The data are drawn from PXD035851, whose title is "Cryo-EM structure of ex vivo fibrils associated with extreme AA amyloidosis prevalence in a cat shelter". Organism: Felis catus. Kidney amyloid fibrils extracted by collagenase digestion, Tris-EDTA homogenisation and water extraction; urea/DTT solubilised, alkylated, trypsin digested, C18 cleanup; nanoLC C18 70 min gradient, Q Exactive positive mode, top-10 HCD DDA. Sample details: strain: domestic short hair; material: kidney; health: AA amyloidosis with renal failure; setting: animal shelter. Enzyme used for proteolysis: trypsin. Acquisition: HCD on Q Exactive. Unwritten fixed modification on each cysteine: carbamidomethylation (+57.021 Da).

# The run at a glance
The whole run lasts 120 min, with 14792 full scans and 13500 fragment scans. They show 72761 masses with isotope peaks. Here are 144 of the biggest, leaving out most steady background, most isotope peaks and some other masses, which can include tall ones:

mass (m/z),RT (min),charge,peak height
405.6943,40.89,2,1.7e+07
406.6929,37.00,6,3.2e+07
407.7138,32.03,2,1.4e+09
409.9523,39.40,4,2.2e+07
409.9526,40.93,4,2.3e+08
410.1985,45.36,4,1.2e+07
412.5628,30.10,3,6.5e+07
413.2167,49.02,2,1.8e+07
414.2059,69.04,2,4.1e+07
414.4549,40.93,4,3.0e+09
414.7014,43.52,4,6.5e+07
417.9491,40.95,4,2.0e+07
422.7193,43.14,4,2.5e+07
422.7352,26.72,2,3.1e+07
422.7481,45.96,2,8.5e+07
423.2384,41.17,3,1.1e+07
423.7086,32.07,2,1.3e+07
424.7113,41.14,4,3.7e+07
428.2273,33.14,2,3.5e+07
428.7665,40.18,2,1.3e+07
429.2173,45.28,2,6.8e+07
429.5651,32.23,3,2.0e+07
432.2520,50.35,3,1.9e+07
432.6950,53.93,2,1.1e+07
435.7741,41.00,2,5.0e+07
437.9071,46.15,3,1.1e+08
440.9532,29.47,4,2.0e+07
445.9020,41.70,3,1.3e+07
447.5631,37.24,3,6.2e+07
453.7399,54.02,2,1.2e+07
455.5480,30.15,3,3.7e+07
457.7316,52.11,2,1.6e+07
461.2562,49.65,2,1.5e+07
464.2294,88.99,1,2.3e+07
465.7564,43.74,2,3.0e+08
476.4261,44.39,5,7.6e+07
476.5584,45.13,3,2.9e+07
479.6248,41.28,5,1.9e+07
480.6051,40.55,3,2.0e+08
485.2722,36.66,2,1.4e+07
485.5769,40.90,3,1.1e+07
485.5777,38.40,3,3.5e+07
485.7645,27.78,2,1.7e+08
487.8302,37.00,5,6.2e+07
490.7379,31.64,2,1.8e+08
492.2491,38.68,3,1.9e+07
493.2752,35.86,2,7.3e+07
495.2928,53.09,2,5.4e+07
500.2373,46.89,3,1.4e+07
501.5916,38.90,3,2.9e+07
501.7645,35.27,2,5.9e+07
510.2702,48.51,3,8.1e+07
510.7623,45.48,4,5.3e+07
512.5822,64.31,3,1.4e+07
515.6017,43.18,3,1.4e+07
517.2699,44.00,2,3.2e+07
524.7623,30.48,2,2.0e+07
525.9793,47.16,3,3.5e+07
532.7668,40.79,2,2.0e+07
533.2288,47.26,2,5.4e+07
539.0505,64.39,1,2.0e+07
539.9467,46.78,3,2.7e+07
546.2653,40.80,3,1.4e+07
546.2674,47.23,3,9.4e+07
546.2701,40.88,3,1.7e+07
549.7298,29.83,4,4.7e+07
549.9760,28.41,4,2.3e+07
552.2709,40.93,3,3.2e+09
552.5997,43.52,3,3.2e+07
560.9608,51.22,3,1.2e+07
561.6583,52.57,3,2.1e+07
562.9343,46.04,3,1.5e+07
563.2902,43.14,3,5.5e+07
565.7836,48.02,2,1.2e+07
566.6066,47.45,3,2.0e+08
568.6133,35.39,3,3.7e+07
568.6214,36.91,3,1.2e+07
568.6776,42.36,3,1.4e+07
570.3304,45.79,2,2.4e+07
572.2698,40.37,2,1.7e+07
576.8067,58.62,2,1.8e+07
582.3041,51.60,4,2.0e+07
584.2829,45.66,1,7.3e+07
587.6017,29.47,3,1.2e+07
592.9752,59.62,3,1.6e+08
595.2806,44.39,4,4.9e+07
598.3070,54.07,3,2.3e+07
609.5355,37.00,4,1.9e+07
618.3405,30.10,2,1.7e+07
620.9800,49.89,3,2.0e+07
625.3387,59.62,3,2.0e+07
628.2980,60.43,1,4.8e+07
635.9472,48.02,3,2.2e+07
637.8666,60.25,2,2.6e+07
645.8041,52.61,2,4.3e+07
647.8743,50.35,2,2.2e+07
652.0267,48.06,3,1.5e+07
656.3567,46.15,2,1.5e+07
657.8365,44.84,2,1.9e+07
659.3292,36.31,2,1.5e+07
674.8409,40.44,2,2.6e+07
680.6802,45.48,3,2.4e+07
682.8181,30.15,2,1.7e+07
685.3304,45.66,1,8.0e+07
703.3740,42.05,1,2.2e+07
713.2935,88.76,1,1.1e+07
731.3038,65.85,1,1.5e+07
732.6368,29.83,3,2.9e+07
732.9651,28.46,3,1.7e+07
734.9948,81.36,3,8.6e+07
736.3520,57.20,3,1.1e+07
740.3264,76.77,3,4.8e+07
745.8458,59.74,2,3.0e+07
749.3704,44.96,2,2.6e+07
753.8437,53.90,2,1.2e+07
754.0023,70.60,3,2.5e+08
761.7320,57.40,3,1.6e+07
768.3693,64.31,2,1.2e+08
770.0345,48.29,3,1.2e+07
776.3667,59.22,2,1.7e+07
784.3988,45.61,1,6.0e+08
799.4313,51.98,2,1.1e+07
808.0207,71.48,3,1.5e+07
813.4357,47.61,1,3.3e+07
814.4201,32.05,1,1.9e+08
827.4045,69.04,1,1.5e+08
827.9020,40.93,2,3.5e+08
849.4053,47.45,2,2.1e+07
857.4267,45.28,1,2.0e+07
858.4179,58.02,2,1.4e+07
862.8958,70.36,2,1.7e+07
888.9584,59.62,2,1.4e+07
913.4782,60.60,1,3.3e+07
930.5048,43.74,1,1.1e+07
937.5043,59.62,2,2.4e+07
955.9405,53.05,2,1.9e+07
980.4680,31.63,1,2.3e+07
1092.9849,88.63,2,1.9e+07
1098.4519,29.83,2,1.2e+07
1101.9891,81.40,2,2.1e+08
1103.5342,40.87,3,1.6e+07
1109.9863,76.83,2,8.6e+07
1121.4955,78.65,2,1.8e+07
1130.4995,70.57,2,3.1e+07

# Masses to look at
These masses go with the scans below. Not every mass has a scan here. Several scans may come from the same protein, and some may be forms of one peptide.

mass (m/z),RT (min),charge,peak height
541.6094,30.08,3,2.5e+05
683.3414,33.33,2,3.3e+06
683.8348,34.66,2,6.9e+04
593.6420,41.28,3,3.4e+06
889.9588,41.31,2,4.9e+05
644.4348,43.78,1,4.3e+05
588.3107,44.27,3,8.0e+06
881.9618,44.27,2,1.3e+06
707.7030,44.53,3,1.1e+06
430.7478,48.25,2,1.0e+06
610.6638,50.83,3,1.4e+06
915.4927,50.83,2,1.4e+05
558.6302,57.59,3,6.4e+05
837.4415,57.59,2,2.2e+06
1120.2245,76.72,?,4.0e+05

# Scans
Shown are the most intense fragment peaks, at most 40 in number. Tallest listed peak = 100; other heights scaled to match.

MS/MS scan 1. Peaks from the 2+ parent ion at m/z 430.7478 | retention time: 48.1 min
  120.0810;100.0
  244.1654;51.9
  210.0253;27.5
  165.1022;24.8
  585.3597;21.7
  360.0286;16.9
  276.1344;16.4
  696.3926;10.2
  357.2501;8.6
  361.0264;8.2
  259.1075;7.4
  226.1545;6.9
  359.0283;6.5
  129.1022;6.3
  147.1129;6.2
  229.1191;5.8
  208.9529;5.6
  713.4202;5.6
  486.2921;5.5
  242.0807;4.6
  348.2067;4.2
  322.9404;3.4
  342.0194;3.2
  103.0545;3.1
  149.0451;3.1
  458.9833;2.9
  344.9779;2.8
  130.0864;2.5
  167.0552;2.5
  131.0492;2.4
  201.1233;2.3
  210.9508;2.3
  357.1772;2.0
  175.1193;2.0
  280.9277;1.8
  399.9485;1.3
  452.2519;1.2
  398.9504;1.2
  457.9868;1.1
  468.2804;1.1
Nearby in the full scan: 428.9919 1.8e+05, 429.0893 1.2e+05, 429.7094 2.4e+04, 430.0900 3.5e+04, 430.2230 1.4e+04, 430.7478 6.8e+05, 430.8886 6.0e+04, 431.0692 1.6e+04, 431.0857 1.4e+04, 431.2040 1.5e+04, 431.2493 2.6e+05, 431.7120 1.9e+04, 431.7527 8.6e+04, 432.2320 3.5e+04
Sequences that fit:
1. FQVELPK [99%]
Peaks accounted for:
  120.0810 Imm-F
  244.1654 y2
  585.3597 y5
  276.1344 b2
  696.3926 y6-NH3
  357.2501 y3
  259.1075 b2-NH3
  226.1545 y2-H2O
  129.1022 y1-H2O
  147.1129 y1
  229.1191 int VE
  713.4202 y6
  486.2921 y4
  348.2067 y6-H2O++
  130.0864 y1-NH3
  201.1233 int VE-CO
  357.1772 int QVE
  468.2804 y4-H2O

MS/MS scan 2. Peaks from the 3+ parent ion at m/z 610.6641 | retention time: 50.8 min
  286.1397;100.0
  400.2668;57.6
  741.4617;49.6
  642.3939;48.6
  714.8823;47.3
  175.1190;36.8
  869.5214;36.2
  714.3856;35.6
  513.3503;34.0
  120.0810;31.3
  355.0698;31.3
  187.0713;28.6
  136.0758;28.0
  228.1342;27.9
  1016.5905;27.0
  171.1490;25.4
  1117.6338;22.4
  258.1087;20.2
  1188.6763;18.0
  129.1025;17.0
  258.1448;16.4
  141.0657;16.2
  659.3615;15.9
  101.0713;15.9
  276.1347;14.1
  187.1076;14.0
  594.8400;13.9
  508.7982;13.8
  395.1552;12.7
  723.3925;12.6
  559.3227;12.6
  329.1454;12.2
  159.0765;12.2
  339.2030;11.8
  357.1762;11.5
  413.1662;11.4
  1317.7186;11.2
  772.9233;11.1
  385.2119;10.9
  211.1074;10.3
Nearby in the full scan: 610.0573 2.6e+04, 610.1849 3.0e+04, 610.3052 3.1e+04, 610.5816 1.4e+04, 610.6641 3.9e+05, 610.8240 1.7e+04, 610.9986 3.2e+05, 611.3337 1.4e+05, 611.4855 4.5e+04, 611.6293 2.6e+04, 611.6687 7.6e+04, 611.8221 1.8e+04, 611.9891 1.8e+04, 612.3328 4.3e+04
Sequences that fit:
1. ADVVQEATFQVELPKR [99%]
Peaks accounted for:
  286.1397 b3
  400.2668 y3
  741.4617 y6
  642.3939 y5
  714.8823 y12-NH3++
  175.1190 y1
  869.5214 y7
  714.3856 y12-H2O++
  513.3503 y4
  120.0810 Imm-F
  187.0713 b2
  228.1342 int VQ
  1016.5905 y8
  1117.6338 y9
  258.1087 int QE
  1188.6763 y10
  258.1448 a3
  659.3615 y11++
  101.0713 Imm-Q
  276.1347 int FQ
  594.8400 y10++
  508.7982 y8++
  723.3925 y12++
  559.3227 y9++
  329.1454 int QEA
  159.0765 a2
  357.1762 int VQE
  1317.7186 y11
  772.9233 y13++
  385.2119 b4

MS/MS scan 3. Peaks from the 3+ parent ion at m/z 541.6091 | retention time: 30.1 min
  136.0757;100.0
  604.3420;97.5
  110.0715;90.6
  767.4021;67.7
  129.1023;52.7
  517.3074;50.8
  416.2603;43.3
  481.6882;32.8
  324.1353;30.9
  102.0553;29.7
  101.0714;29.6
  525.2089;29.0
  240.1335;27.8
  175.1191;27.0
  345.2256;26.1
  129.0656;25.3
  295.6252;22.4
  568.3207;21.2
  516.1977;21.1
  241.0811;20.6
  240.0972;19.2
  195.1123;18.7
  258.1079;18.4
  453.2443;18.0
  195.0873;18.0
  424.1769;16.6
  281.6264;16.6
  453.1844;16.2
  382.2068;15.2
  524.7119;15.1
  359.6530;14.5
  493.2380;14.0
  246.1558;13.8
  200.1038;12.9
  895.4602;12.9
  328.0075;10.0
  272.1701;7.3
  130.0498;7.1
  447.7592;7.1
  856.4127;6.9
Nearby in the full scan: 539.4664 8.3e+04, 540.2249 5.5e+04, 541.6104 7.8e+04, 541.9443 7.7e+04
Sequences that fit:
1. EKAAAQEQYSTAVAR [99%]
Peaks accounted for:
  136.0757 Imm-Y
  604.3420 y6
  767.4021 y7
  517.3074 y5
  416.2603 y4
  102.0553 a1
  101.0714 Imm-Q
  240.1335 b2-H2O
  175.1191 y1
  345.2256 y3
  240.0972 int QE-H2O
  258.1079 int QE
  453.2443 b5-H2O
  382.2068 b4-H2O
  246.1558 y2
  200.1038 int AQ
  895.4602 y8
  856.4127 b8

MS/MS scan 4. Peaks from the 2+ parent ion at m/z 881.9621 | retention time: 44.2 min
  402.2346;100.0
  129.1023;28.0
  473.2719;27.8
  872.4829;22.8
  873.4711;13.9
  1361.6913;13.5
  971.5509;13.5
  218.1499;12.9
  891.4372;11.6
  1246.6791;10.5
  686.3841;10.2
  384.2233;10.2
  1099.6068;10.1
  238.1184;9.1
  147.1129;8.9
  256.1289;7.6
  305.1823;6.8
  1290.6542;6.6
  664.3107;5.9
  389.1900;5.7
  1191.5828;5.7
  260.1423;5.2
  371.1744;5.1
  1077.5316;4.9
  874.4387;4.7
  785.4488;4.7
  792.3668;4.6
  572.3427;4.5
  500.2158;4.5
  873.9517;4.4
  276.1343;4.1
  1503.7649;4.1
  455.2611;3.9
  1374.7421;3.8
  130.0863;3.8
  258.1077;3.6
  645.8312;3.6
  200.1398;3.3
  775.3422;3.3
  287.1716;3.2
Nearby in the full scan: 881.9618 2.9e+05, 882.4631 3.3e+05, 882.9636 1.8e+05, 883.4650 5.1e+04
Sequences that fit:
1. KMEQFQVSVNVAPSAK [99%]
Peaks accounted for:
  402.2346 y4
  129.1023 y1-H2O
  473.2719 y5
  872.4829 y9
  1361.6913 b12
  971.5509 y10
  218.1499 y2
  891.4372 b7
  1246.6791 y12
  686.3841 y7
  384.2233 y4-H2O
  1099.6068 y11
  238.1184 int APS-H2O
  147.1129 y1
  256.1289 int APS
  305.1823 y3
  1290.6542 b11
  664.3107 b5
  389.1900 b3
  1191.5828 b10
  260.1423 b2
  371.1744 b3-H2O
  1077.5316 b9
  785.4488 y8
  792.3668 b6
  572.3427 y6
  500.2158 b4-NH3
  276.1343 int QF
  1503.7649 y14
  455.2611 y5-H2O
  1374.7421 y13
  130.0863 y1-NH3
  258.1077 int EQ
  645.8312 b11++
  200.1398 y2-H2O
  775.3422 b6-NH3
  287.1716 y3-H2O

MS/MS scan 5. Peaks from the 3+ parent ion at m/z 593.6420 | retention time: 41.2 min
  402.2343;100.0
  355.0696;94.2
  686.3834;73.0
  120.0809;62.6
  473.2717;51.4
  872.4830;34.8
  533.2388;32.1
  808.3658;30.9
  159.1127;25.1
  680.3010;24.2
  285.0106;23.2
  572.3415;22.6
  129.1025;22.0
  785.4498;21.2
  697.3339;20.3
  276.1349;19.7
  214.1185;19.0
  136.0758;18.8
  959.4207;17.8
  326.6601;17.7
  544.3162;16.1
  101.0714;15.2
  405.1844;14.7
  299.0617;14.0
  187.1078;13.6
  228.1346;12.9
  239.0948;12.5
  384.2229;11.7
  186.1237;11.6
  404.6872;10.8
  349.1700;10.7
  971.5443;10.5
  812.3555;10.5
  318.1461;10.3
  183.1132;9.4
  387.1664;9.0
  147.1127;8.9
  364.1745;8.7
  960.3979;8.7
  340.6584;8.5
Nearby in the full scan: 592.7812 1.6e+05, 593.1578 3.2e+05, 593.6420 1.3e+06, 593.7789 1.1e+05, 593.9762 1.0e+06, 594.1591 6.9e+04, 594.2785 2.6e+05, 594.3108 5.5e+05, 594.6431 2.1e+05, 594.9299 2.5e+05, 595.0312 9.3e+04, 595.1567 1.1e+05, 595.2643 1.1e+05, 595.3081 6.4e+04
Compared with scan 4, this peptide measures about 15.99 Da heavier. Shared peaks include scan 4's y1, y4, y5, y6, y7, y8, y9 and y10. Shifted by that mass: that scan's b2 to 276.1349, b3 to 405.1844, b5 to 680.3010, b6 to 808.3658.
Sequences that fit:
1. KM[Oxidation]EQFQVSVNVAPSAK [99%]
Peaks accounted for:
  402.2343 y4
  686.3834 y7
  120.0809 Imm-F
  473.2717 y5
  872.4830 y9
  533.2388 b4
  808.3658 b6
  159.1127 int VS-CO
  680.3010 b5
  572.3415 y6
  129.1025 y1-H2O
  785.4498 y8
  276.1349 b2
  214.1185 int VN
  101.0714 Imm-Q
  405.1844 b3
  187.1078 int VS
  228.1346 y5-H2O++
  384.2229 y4-H2O
  186.1237 int VN-CO
  404.6872 b6++
  971.5443 y10
  387.1664 b3-H2O
  147.1127 y1
  340.6584 b5++

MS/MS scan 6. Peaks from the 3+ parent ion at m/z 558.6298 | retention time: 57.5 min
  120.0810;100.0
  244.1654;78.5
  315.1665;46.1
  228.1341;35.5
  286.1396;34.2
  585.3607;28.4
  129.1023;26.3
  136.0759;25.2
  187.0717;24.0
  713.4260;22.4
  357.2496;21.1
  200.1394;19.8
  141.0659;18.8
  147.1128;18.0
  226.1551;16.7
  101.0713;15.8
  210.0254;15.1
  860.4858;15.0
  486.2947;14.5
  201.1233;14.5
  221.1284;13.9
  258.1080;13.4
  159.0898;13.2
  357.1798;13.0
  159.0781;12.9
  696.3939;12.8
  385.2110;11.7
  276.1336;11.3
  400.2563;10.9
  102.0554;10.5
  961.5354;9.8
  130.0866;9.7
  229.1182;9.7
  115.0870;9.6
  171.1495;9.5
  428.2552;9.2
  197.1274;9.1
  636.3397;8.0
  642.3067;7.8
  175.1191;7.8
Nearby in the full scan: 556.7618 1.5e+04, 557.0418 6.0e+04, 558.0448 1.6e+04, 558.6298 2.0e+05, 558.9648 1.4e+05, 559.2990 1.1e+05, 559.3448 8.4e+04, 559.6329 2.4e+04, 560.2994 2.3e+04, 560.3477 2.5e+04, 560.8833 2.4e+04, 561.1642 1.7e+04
Relative to scan 2, this peptide measures about 156.10 Da lighter. Shared peaks include that scan's b2, b3 and b4. Moved by the same mass: that scan's y3 to 244.1654 (y2 here), y4 to 357.2496 (y3 here), y5 to 486.2947 (y4 here), y6 to 585.3607 (y5 here), y7 to 713.4260 (y6 here).
Sequences that fit:
1. ADVVQEATFQVELPK [99%]
Peaks accounted for:
  120.0810 Imm-F
  244.1654 y2
  228.1341 int VQ
  286.1396 b3
  585.3607 y5
  129.1023 y1-H2O
  187.0717 b2
  713.4260 y6
  357.2496 y3
  200.1394 int VQ-CO
  147.1128 y1
  226.1551 y2-H2O
  101.0713 Imm-Q
  860.4858 y7
  486.2947 y4
  201.1233 int VE-CO
  258.1080 int QE
  357.1798 int VQE
  159.0781 a2
  696.3939 y6-NH3
  385.2110 b4
  276.1336 int FQ
  102.0554 Imm-E
  961.5354 y8
  130.0866 y1-NH3
  229.1182 int VE
  636.3397 y11-H2O++
  642.3067 b6

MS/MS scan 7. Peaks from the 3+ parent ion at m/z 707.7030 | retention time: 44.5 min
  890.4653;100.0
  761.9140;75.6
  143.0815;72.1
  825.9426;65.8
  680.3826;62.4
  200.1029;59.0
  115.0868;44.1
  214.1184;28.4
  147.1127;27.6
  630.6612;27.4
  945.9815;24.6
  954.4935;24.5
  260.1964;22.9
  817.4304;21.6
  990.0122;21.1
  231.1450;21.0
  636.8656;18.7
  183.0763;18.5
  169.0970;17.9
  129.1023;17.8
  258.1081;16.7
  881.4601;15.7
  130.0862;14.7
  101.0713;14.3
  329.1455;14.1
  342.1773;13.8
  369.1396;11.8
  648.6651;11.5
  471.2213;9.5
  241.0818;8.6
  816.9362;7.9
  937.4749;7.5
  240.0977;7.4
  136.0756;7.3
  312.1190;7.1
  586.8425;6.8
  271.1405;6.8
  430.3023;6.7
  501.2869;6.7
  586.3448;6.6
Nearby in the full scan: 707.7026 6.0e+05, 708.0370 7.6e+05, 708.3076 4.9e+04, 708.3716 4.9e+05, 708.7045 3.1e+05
Sequences that fit:
1. AAAQEQYSTAVARGESAGLIK [99%]
Peaks accounted for:
  890.4653 y17++
  761.9140 y15++
  143.0815 b2
  825.9426 y16++
  680.3826 y14++
  200.1029 int AQ
  115.0868 a2
  214.1184 b3
  147.1127 y1
  945.9815 y18-NH3++
  954.4935 y18++
  260.1964 y2
  817.4304 y16-NH3++
  990.0122 y19++
  636.8656 y13++
  129.1023 y1-H2O
  258.1081 int QE
  881.4601 y17-H2O++
  130.0862 y1-NH3
  101.0713 Imm-Q
  329.1455 int AQE
  342.1773 b4
  471.2213 b5
  816.9362 y16-H2O++
  240.0977 int QE-H2O
  136.0756 Imm-Y
  586.8425 y12++ 13C
  271.1405 int AAQ
  430.3023 y4
  501.2869 y10++
  586.3448 y12++

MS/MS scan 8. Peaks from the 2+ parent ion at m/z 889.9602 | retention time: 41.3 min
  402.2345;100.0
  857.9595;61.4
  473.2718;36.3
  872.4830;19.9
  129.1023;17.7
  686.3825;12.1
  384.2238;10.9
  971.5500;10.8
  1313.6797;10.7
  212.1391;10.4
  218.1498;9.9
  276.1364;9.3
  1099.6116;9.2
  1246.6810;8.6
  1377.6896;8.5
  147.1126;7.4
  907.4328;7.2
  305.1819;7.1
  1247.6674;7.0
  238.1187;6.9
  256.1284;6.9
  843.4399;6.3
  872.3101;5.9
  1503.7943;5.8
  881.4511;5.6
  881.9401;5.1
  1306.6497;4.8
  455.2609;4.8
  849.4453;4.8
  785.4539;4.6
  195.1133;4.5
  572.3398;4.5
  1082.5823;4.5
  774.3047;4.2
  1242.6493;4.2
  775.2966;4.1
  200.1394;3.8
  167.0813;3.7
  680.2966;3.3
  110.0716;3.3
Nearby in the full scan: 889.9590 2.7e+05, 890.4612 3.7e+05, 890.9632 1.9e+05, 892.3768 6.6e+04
The same neutral mass as scan 5, in a different charge state and at about the same time. The peaks in common include that scan's y1, y4, y5, y6, y7, y8, y9 and y10.
Sequences that fit:
1. KM[Oxidation]EQFQVSVNVAPSAK [99%]
Peaks accounted for:
  402.2345 y4
  857.9595 precursor-CH4SO++
  473.2718 y5
  872.4830 y9
  129.1023 y1-H2O
  686.3825 y7
  384.2238 y4-H2O
  971.5500 y10
  1313.6797 b12-CH4SO
  212.1391 b2-CH4SO
  218.1498 y2
  276.1364 b2
  1099.6116 y11
  1246.6810 y12
  1377.6896 b12
  147.1126 y1
  907.4328 b7
  305.1819 y3
  238.1187 int APS-H2O
  256.1284 int APS
  843.4399 b7-CH4SO
  881.4511 precursor-NH3++
  1306.6497 b11
  455.2609 y5-H2O
  785.4539 y8
  572.3398 y6
  1082.5823 y11-NH3
  1242.6493 b11-CH4SO
  200.1394 y2-H2O

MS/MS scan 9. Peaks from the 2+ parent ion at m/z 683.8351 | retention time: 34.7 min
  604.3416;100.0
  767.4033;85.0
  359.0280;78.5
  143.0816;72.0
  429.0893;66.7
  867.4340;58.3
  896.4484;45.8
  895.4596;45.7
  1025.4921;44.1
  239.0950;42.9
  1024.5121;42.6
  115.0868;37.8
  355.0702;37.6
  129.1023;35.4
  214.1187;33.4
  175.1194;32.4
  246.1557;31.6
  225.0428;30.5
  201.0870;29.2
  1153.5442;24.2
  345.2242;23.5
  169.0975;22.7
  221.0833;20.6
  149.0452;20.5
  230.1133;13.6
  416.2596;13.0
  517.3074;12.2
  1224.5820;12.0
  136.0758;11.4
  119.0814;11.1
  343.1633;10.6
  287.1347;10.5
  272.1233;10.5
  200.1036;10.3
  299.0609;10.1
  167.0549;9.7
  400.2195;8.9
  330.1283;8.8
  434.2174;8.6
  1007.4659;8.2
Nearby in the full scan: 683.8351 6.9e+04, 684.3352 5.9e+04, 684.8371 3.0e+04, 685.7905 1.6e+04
Against scan 3, the neutral mass is about 256.15 Da lighter. Recurring here: that scan's y1, y2, y3, y4, y5, y6, y7 and y8.
Sequences that fit:
1. AAAQ[Deamidated]EQYSTAVAR [60%]
2. AAAQEQ[Deamidated]YSTAVAR [40%]
The peaks do not settle the modification site.
Fragments explained for the first candidate:
  604.3416 y6
  767.4033 y7
  143.0816 b2
  895.4596 y8
  1024.5121 y9
  115.0868 a2
  214.1187 b3
  175.1194 y1
  246.1557 y2
  201.0870 int AQ[Deamidated]
  1153.5442 y10
  345.2242 y3
  416.2596 y4
  517.3074 y5
  1224.5820 y11
  136.0758 Imm-Y
  343.1633 b4
  272.1233 int AAQ[Deamidated]
  330.1283 int AQ[Deamidated]E
  1007.4659 y9-NH3

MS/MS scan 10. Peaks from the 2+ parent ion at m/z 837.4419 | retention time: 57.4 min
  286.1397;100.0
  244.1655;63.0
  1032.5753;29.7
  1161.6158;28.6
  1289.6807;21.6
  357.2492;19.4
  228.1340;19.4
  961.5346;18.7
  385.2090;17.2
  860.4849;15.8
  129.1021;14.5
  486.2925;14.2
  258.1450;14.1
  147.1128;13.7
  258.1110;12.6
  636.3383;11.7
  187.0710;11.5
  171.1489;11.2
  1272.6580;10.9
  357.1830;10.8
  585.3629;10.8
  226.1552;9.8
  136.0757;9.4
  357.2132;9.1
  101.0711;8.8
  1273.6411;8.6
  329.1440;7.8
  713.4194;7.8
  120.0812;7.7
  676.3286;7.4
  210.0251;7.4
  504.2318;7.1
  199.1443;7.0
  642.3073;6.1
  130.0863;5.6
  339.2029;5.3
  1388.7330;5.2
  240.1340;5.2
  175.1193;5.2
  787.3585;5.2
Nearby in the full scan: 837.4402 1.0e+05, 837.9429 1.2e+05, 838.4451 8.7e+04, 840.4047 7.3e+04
The same neutral mass as scan 6, in a different charge state and at about the same time. Recurring here: that scan's y1, y2, y3, y4, y5, y6, y7 and y8.
Sequences that fit:
1. ADVVQEATFQVELPK [99%]
Peaks accounted for:
  286.1397 b3
  244.1655 y2
  1032.5753 y9
  1161.6158 y10
  1289.6807 y11
  357.2492 y3
  228.1340 int VQ
  961.5346 y8
  385.2090 b4
  860.4849 y7
  129.1021 y1-H2O
  486.2925 y4
  258.1450 a3
  147.1128 y1
  258.1110 int QE
  636.3383 y11-H2O++
  187.0710 b2
  171.1489 int VV-CO
  1272.6580 y11-NH3
  585.3629 y5
  226.1552 y2-H2O
  357.2132 a4
  101.0711 Imm-Q
  329.1440 int QEA
  713.4194 y6
  120.0812 Imm-F
  199.1443 int VV
  642.3073 b6
  130.0863 y1-NH3
  1388.7330 y12

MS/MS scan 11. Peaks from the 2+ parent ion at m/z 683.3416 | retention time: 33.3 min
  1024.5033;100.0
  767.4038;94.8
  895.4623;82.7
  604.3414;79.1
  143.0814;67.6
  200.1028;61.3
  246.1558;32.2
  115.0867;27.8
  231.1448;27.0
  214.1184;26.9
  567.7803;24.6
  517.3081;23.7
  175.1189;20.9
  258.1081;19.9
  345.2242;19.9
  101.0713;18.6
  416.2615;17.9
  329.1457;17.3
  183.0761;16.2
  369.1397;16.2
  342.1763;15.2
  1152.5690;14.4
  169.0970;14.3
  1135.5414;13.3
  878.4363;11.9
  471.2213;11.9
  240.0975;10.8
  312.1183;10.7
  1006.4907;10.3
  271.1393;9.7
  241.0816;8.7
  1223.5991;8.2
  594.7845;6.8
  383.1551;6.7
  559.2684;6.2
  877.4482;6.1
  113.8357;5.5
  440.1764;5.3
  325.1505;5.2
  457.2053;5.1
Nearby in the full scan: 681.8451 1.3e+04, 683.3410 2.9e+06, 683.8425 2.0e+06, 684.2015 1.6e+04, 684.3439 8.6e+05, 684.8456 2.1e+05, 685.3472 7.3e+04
Against scan 3, this peptide measures about 257.14 Da lighter. Shared peaks include scan 3's y1, y2, y3, y4, y5, y6, y7 and y8.
Sequences that fit:
1. AAAQEQYSTAVAR [99%]
Peaks accounted for:
  1024.5033 y9
  767.4038 y7
  895.4623 y8
  604.3414 y6
  143.0814 b2
  200.1028 int AQ
  246.1558 y2
  115.0867 a2
  214.1184 b3
  567.7803 y10-H2O++
  517.3081 y5
  175.1189 y1
  258.1081 int QE
  345.2242 y3
  101.0713 Imm-Q
  416.2615 y4
  329.1457 int AQE
  342.1763 b4
  1152.5690 y10
  1135.5414 y10-NH3
  878.4363 y8-NH3
  471.2213 b5
  240.0975 int QE-H2O
  1006.4907 y9-H2O
  271.1393 int AAQ
  1223.5991 y11
  877.4482 y8-H2O
  325.1505 b4-NH3
  457.2053 int AQEQ

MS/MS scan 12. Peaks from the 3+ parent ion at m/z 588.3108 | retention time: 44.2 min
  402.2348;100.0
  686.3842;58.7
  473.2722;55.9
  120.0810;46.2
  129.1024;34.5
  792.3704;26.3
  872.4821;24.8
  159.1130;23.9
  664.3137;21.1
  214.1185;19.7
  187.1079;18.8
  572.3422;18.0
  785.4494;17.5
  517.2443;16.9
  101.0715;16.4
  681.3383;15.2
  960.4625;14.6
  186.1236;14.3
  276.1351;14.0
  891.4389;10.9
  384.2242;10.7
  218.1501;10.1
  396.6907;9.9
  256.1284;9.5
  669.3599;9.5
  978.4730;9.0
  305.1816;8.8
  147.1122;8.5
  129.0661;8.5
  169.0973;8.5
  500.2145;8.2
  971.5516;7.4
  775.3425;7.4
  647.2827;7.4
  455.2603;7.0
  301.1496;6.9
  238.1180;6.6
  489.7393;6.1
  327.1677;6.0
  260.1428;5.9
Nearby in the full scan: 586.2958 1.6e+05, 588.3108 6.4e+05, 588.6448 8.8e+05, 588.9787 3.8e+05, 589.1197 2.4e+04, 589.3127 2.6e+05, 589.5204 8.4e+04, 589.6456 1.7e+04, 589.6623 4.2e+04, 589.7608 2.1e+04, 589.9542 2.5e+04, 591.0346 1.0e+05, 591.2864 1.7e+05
Same neutral mass as scan 4, at another charge and at about the same time. Recurring here: scan 4's y3, y4, y5, y6, y7, y8, y9 and y10.
Sequences that fit:
1. KMEQFQVSVNVAPSAK [99%]
Peaks accounted for:
  402.2348 y4
  686.3842 y7
  473.2722 y5
  120.0810 Imm-F
  129.1024 y1-H2O
  792.3704 b6
  872.4821 y9
  159.1130 int VS-CO
  664.3137 b5
  214.1185 int VN
  187.1079 int VS
  572.3422 y6
  785.4494 y8
  517.2443 b4
  101.0715 Imm-Q
  960.4625 b8-H2O
  186.1236 int VN-CO
  276.1351 int QF
  891.4389 b7
  384.2242 y4-H2O
  218.1501 y2
  396.6907 b6++
  256.1284 int APS
  669.3599 y7-NH3
  978.4730 b8
  305.1816 y3
  147.1122 y1
  169.0973 int AP
  500.2145 b4-NH3
  971.5516 y10
  775.3425 b6-NH3
  647.2827 b5-NH3
  455.2603 y5-H2O
  301.1496 int SVN
  238.1180 int APS-H2O
  489.7393 b8++
  327.1677 int APSA
  260.1428 b2

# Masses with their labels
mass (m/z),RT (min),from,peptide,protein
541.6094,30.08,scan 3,EKAAAQEQYSTAVAR,ITIH4
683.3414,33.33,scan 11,AAAQEQYSTAVAR,ITIH4
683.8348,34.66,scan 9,AAAQ[Deamidated]EQYSTAVAR (site uncertain),ITIH4
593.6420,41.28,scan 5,KM[Oxidation]EQFQVSVNVAPSAK,ITIH4
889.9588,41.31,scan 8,KM[Oxidation]EQFQVSVNVAPSAK,ITIH4
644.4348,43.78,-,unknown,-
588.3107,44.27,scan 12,KMEQFQVSVNVAPSAK,ITIH4
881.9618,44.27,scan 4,KMEQFQVSVNVAPSAK,ITIH4
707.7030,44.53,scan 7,AAAQEQYSTAVARGESAGLIK,ITIH4
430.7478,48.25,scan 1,FQVELPK,ITIH4
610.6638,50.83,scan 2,ADVVQEATFQVELPKR,ITIH4
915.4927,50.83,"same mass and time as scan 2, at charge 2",ADVVQEATFQVELPKR,ITIH4
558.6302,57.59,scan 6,ADVVQEATFQVELPK,ITIH4
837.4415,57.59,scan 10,ADVVQEATFQVELPK,ITIH4
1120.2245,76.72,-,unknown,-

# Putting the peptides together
- Scans 1, 2, 3, 4, 5, 6, 7, 8, 9, 10, 11 and 12: 7 peptides of Inter-alpha-trypsin inhibitor heavy chain 4 (ITIH4, A0ABI7XZM6). These scans cover residues 116-131, 152-174 and 179-194 of its 988 residues.